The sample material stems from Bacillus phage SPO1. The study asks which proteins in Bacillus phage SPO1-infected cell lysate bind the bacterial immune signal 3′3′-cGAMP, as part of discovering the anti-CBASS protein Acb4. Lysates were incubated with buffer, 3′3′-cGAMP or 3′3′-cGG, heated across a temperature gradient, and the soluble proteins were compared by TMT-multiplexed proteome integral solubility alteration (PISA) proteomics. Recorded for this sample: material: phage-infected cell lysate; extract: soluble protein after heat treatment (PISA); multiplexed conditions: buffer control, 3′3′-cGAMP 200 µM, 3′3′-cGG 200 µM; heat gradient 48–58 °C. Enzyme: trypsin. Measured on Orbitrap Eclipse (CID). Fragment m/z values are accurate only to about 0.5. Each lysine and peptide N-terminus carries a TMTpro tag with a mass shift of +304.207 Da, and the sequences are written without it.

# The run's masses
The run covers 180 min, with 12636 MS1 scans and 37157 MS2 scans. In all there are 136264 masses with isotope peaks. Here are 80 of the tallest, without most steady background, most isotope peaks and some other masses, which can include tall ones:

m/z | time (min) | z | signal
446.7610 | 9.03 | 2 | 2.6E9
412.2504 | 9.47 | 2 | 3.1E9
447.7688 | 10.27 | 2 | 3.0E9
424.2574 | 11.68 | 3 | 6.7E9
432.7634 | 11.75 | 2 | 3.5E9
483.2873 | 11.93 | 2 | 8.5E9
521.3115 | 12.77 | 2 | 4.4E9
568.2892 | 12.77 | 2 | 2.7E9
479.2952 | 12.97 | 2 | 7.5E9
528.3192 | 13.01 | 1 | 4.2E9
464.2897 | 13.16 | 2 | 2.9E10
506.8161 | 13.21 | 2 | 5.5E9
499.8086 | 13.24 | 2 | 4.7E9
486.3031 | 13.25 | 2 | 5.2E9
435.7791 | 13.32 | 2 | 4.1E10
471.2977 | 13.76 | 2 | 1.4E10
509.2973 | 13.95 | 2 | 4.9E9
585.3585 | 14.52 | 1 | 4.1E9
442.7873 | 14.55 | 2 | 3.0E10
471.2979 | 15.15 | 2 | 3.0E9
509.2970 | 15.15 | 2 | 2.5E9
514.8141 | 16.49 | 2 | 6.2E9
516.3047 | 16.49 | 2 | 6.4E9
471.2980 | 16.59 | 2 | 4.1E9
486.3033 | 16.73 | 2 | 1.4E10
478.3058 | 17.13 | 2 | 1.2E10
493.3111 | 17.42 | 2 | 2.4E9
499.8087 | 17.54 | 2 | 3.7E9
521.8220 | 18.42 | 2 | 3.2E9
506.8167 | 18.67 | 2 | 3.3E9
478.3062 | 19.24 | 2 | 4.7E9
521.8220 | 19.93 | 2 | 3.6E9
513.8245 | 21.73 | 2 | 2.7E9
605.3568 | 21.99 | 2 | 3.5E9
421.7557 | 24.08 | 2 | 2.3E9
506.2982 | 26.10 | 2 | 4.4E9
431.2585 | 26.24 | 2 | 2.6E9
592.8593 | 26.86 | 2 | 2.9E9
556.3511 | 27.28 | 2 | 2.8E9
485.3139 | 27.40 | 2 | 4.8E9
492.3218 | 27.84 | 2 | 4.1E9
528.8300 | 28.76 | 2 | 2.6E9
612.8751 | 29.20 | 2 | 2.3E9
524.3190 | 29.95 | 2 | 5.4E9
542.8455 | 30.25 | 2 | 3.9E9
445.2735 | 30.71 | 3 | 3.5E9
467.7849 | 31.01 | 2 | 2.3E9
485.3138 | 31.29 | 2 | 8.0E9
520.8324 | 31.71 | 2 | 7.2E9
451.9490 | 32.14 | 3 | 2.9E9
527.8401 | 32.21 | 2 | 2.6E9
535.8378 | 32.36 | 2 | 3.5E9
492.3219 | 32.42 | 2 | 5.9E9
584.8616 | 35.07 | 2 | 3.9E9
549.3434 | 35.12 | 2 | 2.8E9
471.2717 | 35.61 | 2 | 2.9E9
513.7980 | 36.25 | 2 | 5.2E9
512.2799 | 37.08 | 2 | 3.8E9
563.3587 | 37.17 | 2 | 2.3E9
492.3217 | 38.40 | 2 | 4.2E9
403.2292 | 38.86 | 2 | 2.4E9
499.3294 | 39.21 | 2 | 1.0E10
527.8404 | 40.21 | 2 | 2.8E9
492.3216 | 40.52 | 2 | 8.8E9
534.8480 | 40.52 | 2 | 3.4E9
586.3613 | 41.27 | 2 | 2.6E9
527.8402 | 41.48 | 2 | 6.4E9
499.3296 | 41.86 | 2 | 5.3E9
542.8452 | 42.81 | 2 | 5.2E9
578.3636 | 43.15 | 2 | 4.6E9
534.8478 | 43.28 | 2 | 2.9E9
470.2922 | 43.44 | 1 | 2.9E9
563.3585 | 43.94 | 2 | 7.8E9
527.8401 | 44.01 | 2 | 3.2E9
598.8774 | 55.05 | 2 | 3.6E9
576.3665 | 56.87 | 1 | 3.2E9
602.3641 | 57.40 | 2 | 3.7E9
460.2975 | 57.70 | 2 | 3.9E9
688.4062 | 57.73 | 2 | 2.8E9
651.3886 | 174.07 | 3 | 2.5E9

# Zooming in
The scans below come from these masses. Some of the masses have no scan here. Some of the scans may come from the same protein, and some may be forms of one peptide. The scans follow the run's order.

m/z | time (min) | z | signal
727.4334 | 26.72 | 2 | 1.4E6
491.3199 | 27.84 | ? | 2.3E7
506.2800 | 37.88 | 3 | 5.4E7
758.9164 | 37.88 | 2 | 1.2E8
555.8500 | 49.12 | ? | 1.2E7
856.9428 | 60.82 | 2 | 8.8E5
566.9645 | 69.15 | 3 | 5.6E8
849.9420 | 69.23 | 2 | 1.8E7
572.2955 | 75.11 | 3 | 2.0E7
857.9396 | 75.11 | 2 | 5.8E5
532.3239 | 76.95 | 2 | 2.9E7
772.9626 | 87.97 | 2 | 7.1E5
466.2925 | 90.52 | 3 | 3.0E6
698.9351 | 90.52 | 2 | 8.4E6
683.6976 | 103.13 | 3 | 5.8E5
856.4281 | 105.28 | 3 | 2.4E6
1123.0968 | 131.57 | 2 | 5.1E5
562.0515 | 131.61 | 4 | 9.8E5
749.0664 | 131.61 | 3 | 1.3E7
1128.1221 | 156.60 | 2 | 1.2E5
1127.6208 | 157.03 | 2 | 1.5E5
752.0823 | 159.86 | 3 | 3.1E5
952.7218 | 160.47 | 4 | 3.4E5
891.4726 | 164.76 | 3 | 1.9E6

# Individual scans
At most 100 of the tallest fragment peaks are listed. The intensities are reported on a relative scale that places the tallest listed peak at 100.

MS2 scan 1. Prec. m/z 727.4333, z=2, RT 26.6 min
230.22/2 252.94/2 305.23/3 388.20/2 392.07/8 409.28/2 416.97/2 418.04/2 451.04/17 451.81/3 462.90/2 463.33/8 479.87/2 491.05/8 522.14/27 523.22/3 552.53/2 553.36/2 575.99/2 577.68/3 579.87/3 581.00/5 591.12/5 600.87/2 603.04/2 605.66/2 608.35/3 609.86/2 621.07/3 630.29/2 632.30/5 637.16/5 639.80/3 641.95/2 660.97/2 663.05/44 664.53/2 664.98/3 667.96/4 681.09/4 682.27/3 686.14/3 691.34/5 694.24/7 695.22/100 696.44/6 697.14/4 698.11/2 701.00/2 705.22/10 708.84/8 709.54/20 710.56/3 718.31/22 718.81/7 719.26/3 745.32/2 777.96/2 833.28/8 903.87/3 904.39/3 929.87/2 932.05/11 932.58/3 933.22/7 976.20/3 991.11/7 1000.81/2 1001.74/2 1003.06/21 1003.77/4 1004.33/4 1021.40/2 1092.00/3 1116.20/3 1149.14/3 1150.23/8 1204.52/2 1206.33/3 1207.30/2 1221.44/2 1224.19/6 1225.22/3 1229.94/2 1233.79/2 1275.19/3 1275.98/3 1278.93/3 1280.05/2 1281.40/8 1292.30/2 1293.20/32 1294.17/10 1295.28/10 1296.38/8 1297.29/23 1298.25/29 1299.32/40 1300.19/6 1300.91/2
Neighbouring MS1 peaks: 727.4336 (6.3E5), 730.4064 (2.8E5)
Call: GTQQNVAK
Match probability: 60%
Not ruled out: n/a
Labelled peaks:
* 522.14 = y2
* 718.31 = precursor-H2O++
* 1003.06 = b7
* 451.04 = y1
* 932.05 = b6
* 833.28 = b5
* 591.12 = b3
* 621.07 = y3
* 523.22 = y2 isotope

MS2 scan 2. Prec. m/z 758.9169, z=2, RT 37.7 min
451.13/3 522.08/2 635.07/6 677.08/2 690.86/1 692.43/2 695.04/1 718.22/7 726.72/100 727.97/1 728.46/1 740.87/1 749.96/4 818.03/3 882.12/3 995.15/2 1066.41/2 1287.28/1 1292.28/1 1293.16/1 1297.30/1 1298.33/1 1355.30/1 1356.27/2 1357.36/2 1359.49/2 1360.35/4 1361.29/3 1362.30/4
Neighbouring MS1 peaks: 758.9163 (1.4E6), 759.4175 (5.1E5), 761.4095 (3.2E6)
Call: NM[+15.9949]NSDLAK
Match probability: 90%
Not ruled out: n/a
Labelled peaks:
* 635.07 = y3
* 451.13 = y1
* 882.12 = b5
* 522.08 = y2

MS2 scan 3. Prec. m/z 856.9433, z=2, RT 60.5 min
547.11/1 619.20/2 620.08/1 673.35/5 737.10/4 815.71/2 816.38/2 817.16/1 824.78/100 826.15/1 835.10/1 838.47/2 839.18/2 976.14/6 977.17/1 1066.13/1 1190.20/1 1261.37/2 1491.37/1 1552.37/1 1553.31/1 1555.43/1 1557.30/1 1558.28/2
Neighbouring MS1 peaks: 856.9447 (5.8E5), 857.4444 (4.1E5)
Call: M[+15.9949]AVDQLTTETQR
Match probability: 90%
Not ruled out: n/a
Labelled peaks:
* 976.14 = y8
* 737.10 = b4
* 977.17 = y8 isotope

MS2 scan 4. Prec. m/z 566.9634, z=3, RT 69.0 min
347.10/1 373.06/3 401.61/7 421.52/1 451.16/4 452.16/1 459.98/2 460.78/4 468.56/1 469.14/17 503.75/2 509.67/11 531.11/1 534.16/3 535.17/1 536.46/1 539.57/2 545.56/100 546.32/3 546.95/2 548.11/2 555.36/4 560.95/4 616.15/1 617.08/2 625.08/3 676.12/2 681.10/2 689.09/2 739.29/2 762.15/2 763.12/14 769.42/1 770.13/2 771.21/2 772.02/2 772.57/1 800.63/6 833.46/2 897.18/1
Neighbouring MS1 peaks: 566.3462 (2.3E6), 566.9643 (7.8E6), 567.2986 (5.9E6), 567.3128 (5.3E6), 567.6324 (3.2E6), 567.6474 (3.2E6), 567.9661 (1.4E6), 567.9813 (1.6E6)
Call: RPEDTDM[+15.9949]VIFR
Match probability: 90%
Not ruled out: n/a
Labelled peaks:
* 763.12 = b10++
* 509.67 = b6++
* 534.16 = y4
* 535.17 = y4 isotope

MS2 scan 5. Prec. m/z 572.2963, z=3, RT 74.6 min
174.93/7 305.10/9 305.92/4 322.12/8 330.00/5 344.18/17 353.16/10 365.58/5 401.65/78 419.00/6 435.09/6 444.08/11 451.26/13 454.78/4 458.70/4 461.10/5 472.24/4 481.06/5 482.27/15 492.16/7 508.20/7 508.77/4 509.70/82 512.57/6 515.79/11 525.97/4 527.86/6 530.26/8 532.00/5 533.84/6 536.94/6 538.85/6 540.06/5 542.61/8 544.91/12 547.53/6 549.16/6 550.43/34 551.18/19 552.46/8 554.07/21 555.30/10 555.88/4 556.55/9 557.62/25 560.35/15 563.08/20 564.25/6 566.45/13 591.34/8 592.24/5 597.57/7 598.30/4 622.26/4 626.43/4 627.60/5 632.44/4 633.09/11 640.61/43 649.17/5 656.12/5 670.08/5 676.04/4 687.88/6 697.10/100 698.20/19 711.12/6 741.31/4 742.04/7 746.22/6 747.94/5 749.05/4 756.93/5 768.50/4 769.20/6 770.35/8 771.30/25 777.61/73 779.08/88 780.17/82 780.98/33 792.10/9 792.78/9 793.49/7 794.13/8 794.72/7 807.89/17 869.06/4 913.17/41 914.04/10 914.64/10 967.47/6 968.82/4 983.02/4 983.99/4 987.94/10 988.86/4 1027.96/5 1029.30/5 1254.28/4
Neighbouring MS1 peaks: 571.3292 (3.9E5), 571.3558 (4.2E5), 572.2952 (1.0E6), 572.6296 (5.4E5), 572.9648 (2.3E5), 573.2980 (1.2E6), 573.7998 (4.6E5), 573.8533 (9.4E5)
Call: RPEDTDM[+31.9898]VIFR
Match probability: 90%
Not ruled out: n/a
Labelled peaks:
* 697.10 = b9++ or y5
* 509.70 = b6++
* 401.65 = b4++
* 640.61 = b8++
* 913.17 = y7
* 771.30 = b10++
* 344.18 = b3++
* 566.45 = precursor-H2O+++
* 914.04 = y7 isotope
* 305.10 = y2-NH3
* 530.26 = a2
* 322.12 = y2
* 591.34 = b7++

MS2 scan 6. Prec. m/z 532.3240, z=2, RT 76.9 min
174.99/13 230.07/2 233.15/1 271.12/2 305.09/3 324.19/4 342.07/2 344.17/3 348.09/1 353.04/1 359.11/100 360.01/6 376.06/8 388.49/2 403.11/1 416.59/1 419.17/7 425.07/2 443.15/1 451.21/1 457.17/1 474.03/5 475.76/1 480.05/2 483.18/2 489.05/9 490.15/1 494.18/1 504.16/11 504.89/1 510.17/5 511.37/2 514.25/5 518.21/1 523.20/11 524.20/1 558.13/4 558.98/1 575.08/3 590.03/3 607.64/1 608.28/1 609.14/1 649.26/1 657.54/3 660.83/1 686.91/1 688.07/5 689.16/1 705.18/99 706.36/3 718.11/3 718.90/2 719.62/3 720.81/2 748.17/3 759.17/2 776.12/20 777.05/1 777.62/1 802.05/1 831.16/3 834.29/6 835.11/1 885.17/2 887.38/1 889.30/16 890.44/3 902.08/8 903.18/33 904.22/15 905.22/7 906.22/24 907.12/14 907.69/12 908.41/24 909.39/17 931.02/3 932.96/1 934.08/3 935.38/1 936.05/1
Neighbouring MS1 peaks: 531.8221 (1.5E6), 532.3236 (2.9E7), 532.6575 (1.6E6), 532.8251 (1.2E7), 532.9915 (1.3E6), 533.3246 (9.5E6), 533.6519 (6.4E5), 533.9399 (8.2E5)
Call: AITDALR
Match probability: 98%
Not ruled out: n/a
Labelled peaks:
* 359.11 = y3
* 705.18 = b4
* 776.12 = b5
* 889.30 = b6
* 174.99 = y1
* 523.20 = precursor-H2O++
* 489.05 = b2
* 376.06 = b1
* 360.01 = y3 isotope
* 474.03 = y4
* 558.13 = y5-NH3
* 706.36 = b4 isotope
* 890.44 = b6 isotope
* 590.03 = b3
* 575.08 = y5
* 558.98 = y5-NH3 isotope
* 777.05 = b5 isotope
* 490.15 = b2 isotope

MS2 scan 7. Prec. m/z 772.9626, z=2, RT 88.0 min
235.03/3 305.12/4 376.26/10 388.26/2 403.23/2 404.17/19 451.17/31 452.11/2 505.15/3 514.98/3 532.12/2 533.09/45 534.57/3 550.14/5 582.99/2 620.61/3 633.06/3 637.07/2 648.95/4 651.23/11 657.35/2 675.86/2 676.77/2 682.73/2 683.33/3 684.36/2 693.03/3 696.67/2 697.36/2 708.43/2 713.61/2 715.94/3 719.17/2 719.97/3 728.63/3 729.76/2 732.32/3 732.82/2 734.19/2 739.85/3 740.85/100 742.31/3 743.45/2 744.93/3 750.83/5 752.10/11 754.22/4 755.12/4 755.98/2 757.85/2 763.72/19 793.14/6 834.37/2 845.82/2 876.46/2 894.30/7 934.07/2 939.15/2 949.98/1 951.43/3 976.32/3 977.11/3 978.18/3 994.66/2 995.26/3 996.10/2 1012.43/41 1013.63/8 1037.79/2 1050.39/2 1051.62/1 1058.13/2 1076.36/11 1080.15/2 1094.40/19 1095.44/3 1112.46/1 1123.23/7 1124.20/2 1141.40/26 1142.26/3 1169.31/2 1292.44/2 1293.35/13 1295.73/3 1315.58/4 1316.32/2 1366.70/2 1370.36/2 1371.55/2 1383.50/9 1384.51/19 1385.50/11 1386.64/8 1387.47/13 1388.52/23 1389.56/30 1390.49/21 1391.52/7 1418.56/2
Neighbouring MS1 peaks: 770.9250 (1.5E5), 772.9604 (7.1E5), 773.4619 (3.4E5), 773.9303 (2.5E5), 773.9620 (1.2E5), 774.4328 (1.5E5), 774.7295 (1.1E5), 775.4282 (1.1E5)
Call: VEPYTTVK
Match probability: 98%
Not ruled out: n/a
Labelled peaks:
* 533.09 = b2
* 1012.43 = y6
* 451.17 = y1
* 1141.40 = y7
* 404.17 = b1
* 763.72 = precursor-H2O++
* 1094.40 = b7
* 1076.36 = b7-H2O
* 651.23 = y3
* 1013.63 = y6 isotope
* 894.30 = b5
* 793.14 = b4
* 550.14 = y2
* 1142.26 = y7 isotope
* 505.15 = a2
* 1095.44 = b7 isotope
* 452.11 = y1 isotope

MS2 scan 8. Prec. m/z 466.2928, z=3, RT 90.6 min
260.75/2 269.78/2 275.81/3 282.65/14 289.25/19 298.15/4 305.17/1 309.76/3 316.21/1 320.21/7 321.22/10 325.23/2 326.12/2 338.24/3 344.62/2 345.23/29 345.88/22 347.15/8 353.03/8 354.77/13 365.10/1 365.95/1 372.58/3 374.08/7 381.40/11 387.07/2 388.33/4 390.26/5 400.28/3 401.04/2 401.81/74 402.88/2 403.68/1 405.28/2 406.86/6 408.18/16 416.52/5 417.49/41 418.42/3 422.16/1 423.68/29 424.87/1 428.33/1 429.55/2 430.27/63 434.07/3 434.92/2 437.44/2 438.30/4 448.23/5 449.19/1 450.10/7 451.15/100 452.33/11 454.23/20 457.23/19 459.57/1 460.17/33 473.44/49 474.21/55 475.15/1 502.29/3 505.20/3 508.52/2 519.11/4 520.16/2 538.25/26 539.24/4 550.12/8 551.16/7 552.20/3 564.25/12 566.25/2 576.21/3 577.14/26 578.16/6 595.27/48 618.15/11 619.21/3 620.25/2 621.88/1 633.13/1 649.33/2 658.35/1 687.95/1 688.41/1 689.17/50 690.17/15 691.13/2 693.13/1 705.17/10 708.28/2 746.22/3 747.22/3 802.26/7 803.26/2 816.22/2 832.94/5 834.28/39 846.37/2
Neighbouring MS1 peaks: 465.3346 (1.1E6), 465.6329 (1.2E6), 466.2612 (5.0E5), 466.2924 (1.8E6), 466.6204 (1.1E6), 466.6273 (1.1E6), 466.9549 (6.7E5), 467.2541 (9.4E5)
Call: EAIALGSK
Match probability: 99%
Not ruled out: n/a
Labelled peaks:
* 451.15 = y1
* 401.81 = b5++
* 430.27 = b6++
* 474.21 = b7++
* 689.17 = b4
* 595.27 = y3
* 460.17 = precursor-H2O+++
* 345.23 = b4++
* 538.25 = y2
* 577.14 = y3-H2O
* 690.17 = b4 isotope
* 354.77 = y4++
* 452.33 = y1 isotope
* 618.15 = b3
* 802.26 = b5
* 390.26 = y5++
* 539.24 = y2 isotope
* 434.07 = b1
* 619.21 = b3 isotope
* 505.20 = b2
* 803.26 = b5 isotope

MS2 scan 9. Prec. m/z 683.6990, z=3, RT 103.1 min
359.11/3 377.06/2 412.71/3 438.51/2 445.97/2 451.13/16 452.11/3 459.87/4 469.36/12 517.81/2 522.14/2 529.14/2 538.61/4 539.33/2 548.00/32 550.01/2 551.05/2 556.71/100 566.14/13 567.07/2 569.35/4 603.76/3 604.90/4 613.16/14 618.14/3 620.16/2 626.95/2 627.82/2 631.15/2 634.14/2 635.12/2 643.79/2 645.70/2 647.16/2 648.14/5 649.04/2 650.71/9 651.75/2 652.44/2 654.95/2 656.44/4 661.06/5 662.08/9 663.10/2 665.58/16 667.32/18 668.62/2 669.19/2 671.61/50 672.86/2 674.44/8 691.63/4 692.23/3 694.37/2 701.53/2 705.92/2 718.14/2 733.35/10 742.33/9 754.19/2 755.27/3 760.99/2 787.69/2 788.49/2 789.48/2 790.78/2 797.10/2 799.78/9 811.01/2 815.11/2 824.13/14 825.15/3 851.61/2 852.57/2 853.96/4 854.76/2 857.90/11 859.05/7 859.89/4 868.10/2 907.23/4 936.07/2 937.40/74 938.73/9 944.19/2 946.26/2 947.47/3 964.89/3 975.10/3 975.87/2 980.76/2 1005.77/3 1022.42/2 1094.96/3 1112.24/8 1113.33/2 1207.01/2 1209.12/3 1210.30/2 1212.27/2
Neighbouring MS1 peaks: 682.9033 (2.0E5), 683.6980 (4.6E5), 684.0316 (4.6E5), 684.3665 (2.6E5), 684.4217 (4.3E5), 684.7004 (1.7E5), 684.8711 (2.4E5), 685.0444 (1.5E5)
Call: NELYLPM[+15.9949]NSTDK
Match probability: 99%
Not ruled out: n/a
Labelled peaks:
* 556.71 = y7++
* 937.40 = b5
* 548.00 = b2
* 667.32 = y3
* 451.13 = y1
* 613.16 = y8++
* 824.13 = b4
* 566.14 = y2
* 469.36 = b5++
* 733.35 = b10-H2O++
* 799.78 = b11++
* 742.33 = b10++ or y10-H2O++
* 1112.24 = y7
* 661.06 = b3
* 452.11 = y1 isotope
* 825.15 = b4 isotope
* 1113.33 = y7 isotope
* 754.19 = y4
* 567.07 = y2 isotope

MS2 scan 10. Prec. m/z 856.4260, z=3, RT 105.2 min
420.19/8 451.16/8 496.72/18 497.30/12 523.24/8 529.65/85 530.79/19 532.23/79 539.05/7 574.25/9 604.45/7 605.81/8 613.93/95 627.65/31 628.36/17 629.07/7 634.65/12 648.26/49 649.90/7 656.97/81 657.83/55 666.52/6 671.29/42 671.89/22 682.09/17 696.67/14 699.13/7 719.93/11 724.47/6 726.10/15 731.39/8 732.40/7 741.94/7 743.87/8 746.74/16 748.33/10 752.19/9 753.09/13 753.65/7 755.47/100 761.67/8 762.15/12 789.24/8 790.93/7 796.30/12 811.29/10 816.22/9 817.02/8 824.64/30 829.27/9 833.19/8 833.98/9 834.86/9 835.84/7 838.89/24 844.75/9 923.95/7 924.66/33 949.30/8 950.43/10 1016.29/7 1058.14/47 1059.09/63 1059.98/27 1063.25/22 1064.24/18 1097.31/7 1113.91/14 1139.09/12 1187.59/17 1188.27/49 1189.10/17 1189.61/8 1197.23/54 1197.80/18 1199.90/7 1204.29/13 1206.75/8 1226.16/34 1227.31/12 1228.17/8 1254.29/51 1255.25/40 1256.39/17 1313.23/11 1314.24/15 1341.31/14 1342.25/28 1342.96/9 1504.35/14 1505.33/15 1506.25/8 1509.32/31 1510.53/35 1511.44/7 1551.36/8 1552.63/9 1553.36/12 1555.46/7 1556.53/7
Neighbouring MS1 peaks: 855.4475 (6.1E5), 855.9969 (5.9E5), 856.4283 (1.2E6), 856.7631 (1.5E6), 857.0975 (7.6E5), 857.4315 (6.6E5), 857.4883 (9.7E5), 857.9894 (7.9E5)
Call: GPNTGGM[+15.9949]GAYSPVPQISEETVR
Match probability: 90%
Not ruled out: n/a
Labelled peaks:
* 755.47 = b13++
* 529.65 = y9++
* 656.97 = b11++
* 1197.23 = b21++
* 1254.29 = y11
* 648.26 = b11-H2O++
* 1058.14 = y9
* 671.29 = y12++
* 1255.25 = y11 isotope
* 1226.16 = b10
* 924.66 = b16++
* 627.65 = y11++
* 1509.32 = b13
* 1063.25 = b9
* 1064.24 = b9 isotope
* 1505.33 = y13 isotope
* 696.67 = b12-H2O++
* 1341.31 = y12
* 1504.35 = y13
* 1227.31 = b10 isotope
* 719.93 = y6
* 1313.23 = b11
* 833.19 = y7

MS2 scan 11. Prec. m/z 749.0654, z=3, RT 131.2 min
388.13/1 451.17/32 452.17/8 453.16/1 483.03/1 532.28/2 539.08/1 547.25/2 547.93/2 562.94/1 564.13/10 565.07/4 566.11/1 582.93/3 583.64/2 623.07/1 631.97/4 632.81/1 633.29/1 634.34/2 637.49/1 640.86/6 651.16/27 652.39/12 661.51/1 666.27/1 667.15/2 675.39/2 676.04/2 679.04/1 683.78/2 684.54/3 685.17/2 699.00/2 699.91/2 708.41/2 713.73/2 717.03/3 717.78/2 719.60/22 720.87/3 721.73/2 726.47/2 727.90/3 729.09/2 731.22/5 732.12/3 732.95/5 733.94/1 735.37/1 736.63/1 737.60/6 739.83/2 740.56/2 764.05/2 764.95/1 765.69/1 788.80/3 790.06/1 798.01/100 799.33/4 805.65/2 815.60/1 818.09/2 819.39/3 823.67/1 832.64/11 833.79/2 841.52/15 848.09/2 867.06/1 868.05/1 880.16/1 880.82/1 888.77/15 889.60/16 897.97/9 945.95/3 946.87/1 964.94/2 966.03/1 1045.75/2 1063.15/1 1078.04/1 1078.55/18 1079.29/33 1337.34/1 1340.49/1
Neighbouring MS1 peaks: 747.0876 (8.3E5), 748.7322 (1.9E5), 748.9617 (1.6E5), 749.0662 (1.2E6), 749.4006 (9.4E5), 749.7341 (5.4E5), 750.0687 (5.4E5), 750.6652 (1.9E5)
Call: DVLDAM[+15.9949]EADSNISLK
Match probability: 99%
Not ruled out: n/a
Labelled peaks:
* 798.01 = b12++
* 451.17 = y1
* 651.16 = y3
* 841.52 = b13++
* 888.77 = b14-H2O++
* 832.64 = b13-H2O++ or b13-NH3++
* 564.13 = y2
* 897.97 = b14++
* 452.17 = y1 isotope
* 565.07 = y2 isotope
* 788.80 = b12-H2O++

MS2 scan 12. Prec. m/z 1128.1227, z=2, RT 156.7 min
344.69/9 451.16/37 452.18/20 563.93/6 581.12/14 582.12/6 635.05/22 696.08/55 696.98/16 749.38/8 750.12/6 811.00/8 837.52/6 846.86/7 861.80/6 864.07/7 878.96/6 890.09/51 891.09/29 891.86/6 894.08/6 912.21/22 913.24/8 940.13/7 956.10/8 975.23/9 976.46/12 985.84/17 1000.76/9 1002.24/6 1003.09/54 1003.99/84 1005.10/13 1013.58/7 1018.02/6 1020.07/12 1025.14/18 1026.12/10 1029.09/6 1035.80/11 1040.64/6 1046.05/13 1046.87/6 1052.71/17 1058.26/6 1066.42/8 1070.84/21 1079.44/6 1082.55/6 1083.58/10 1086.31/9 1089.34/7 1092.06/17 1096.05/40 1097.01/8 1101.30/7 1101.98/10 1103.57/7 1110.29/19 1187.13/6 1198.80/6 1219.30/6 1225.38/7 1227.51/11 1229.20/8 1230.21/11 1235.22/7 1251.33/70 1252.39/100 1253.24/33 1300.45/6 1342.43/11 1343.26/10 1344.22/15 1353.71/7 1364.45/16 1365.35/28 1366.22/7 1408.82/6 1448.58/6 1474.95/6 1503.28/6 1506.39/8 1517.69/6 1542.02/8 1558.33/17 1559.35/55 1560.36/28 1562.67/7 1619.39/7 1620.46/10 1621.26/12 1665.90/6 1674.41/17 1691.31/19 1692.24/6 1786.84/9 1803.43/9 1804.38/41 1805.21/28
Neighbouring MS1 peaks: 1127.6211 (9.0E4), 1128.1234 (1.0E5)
Call: FEDGHLPEIYNAIK selected as M+1
Match probability: 99%
Not ruled out: n/a
Labelled peaks:
* 1251.33 = y8
* 696.08 = b3
* 1003.09 = b6
* 890.09 = b5
* 451.16 = y1
* 891.09 = b5 isotope
* 635.05 = y3
* 912.21 = y5
* 1364.45 = y9
* 696.98 = b3 isotope
* 581.12 = b2
* 1342.43 = b9
* 1343.26 = b9 isotope
* 975.23 = a6
* 1786.84 = b13-NH3
* 913.24 = y5 isotope
* 1229.20 = b8
* 749.38 = y4
* 1082.55 = b7-H2O
* 582.12 = b2 isotope

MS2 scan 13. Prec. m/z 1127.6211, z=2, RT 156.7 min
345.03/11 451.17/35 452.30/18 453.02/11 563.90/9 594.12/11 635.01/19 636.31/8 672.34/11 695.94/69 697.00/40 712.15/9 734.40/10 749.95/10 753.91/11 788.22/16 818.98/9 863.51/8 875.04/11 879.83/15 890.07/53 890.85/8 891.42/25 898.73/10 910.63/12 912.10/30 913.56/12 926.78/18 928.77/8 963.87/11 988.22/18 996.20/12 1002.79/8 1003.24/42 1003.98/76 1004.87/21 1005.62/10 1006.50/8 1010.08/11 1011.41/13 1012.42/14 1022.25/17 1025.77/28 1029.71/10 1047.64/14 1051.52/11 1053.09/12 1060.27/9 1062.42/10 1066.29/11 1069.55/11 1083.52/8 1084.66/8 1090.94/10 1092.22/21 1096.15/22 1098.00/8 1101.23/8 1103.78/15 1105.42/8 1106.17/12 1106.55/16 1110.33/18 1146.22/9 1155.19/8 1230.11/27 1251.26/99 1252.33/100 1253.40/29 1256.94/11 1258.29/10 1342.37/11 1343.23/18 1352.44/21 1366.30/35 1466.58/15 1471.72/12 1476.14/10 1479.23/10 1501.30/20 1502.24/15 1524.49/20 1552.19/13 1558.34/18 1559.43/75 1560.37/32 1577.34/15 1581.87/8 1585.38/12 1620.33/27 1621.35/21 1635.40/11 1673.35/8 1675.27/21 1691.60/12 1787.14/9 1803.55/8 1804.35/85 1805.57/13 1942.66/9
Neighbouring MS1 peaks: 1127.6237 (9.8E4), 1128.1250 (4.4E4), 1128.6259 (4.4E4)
Call: FEDGHLPEIYNAIK
Match probability: 99%
Not ruled out: n/a
Labelled peaks:
* 1251.26 = y8
* 695.94 = b3
* 890.07 = b5
* 1003.24 = b6
* 697.00 = b3 isotope
* 451.17 = y1
* 635.01 = y3
* 1342.37 = b9
* 1083.52 = b7-NH3
* 1803.55 = b13

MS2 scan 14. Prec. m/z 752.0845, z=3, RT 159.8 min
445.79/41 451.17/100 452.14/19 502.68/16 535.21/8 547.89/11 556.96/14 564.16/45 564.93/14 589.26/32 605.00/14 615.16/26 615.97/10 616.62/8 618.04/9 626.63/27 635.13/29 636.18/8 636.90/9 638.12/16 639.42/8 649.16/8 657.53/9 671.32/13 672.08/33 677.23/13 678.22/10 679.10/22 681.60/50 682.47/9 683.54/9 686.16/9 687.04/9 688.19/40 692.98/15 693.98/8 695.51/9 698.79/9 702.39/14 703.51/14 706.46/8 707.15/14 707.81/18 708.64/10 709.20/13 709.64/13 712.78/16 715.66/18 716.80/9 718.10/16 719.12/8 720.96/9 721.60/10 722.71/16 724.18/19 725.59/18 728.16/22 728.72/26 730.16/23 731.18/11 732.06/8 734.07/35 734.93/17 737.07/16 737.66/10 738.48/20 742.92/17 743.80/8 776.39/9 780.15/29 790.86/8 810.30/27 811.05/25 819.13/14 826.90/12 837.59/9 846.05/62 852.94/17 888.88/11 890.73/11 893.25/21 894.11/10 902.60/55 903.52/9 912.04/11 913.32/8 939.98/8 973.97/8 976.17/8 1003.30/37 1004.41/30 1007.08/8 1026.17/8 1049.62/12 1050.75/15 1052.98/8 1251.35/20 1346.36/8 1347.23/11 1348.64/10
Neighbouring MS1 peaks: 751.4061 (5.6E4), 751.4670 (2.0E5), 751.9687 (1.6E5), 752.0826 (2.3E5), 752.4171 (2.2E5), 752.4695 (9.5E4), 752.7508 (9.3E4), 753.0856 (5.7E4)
Same neutral mass as scan 13, in a different charge state, but 3 min later. The peaks in common include scan 13's b6, y1 and y3.
Call: FEDGHLPEIYNAIK
Match probability: 95%
Not ruled out: n/a
Labelled peaks:
* 451.17 = y1
* 846.05 = b12++
* 902.60 = b13++
* 564.16 = y2
* 445.79 = b5++
* 1003.30 = b6
* 672.08 = b9++
* 1004.41 = b6 isotope
* 635.13 = y3
* 810.30 = b11++
* 615.16 = b8++
* 636.18 = y3 isotope

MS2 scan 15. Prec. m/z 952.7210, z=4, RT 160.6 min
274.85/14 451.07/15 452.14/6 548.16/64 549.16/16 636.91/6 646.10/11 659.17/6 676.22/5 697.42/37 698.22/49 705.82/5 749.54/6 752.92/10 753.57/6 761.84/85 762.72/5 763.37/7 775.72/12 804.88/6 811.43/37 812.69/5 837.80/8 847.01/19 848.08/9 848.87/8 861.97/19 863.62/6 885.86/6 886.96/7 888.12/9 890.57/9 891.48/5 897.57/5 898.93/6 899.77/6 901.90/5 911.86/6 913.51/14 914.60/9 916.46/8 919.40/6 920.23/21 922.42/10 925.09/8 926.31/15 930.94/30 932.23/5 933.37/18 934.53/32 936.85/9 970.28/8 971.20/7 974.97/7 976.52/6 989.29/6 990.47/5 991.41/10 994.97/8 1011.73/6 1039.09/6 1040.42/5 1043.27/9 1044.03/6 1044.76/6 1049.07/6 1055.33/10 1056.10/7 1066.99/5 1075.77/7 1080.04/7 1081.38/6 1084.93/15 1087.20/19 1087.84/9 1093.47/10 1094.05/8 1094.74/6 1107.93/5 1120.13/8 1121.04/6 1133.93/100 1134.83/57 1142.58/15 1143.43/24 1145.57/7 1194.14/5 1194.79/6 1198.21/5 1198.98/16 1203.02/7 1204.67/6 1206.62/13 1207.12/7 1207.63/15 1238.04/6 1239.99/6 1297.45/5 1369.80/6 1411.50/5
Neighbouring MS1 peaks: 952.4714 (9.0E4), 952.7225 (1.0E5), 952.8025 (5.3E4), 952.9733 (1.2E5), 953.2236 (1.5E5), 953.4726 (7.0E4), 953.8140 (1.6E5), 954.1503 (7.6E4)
Call: DLISSLM[+15.9949]NSESAEEEETVQPEVTYEQPK selected as M+1
Match probability: 98%
Not ruled out: n/a
Labelled peaks:
* 1133.93 = b18-H2O++
* 761.84 = y10++
* 548.16 = y2
* 698.22 = y9++
* 811.43 = y11++
* 1143.43 = b18++
* 861.97 = y12++
* 933.37 = b6
* 549.16 = y2 isotope
* 1198.98 = y18++
* 926.31 = y13++
* 451.07 = y1
* 274.85 = y2++
* 646.10 = b3
* 1093.47 = b17++
* 1055.33 = y15++
* 991.41 = y14++
* 1043.27 = b16++
* 1120.13 = y16++
* 452.14 = y1 isotope
* 1297.45 = y8
* 676.22 = y3

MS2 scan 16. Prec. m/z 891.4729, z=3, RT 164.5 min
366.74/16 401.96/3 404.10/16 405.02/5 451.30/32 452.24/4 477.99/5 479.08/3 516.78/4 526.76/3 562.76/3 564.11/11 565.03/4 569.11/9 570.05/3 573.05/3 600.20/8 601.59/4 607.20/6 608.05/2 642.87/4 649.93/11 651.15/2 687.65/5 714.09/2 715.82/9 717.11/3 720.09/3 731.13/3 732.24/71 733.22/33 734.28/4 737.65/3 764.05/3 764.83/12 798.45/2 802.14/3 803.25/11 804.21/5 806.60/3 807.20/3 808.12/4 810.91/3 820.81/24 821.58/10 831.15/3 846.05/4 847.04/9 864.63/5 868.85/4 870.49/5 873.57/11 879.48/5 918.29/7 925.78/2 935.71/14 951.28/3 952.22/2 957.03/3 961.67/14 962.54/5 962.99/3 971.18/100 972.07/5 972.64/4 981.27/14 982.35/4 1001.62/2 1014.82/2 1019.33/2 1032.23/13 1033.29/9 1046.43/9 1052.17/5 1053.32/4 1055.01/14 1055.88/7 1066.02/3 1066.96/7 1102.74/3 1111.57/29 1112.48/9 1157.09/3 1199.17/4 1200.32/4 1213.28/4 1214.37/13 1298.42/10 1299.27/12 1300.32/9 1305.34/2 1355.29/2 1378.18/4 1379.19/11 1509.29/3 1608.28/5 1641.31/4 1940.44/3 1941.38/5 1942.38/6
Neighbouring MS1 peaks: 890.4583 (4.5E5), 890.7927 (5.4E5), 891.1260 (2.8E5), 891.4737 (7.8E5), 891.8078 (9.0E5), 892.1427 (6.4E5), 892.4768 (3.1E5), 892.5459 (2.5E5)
Call: EEFGTIAM[+15.9949]VGDGINDAPALK
Match probability: 99%
Not ruled out: n/a
Labelled peaks:
* 971.18 = b16++
* 732.24 = y4
* 733.22 = y4 isotope
* 451.30 = y1
* 1111.57 = b19++
* 820.81 = b13++
* 366.74 = y4++
* 935.71 = b15++
* 961.67 = b16-H2O++
* 1055.01 = b18++
* 981.27 = b6
* 1032.23 = y7
* 764.83 = b12++
* 564.11 = y2
* 803.25 = y5
* 1298.42 = b9
* 1033.29 = y7 isotope
* 600.20 = b8++
* 918.29 = y6
* 687.65 = y11++
* 804.21 = y5 isotope
* 982.35 = b6 isotope
* 565.03 = y2 isotope
* 452.24 = y1 isotope
* 810.91 = y13++
* 1019.33 = b17++

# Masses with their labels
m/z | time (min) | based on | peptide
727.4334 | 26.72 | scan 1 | GTQQNVAK (uncertain)
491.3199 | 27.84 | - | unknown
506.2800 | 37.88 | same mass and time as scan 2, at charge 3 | NM[+15.9949]NSDLAK
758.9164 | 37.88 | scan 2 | NM[+15.9949]NSDLAK
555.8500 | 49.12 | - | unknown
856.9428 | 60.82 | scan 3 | M[+15.9949]AVDQLTTETQR
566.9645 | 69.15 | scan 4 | RPEDTDM[+15.9949]VIFR
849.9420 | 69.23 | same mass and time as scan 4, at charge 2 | RPEDTDM[+15.9949]VIFR
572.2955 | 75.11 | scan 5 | RPEDTDM[+31.9898]VIFR
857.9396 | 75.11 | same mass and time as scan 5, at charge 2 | RPEDTDM[+31.9898]VIFR
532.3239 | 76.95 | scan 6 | AITDALR
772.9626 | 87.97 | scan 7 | VEPYTTVK
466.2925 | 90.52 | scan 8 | EAIALGSK
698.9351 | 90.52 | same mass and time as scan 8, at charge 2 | EAIALGSK
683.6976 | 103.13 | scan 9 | NELYLPM[+15.9949]NSTDK
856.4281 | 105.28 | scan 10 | GPNTGGM[+15.9949]GAYSPVPQISEETVR
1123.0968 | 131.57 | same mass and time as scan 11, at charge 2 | DVLDAM[+15.9949]EADSNISLK
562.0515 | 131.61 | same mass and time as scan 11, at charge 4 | DVLDAM[+15.9949]EADSNISLK
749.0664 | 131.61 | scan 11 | DVLDAM[+15.9949]EADSNISLK
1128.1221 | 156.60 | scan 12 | FEDGHLPEIYNAIK selected as M+1
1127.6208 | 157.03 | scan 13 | FEDGHLPEIYNAIK
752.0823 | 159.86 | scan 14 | FEDGHLPEIYNAIK
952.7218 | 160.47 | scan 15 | DLISSLM[+15.9949]NSESAEEEETVQPEVTYEQPK selected as M+1
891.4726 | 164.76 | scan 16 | EEFGTIAM[+15.9949]VGDGINDAPALK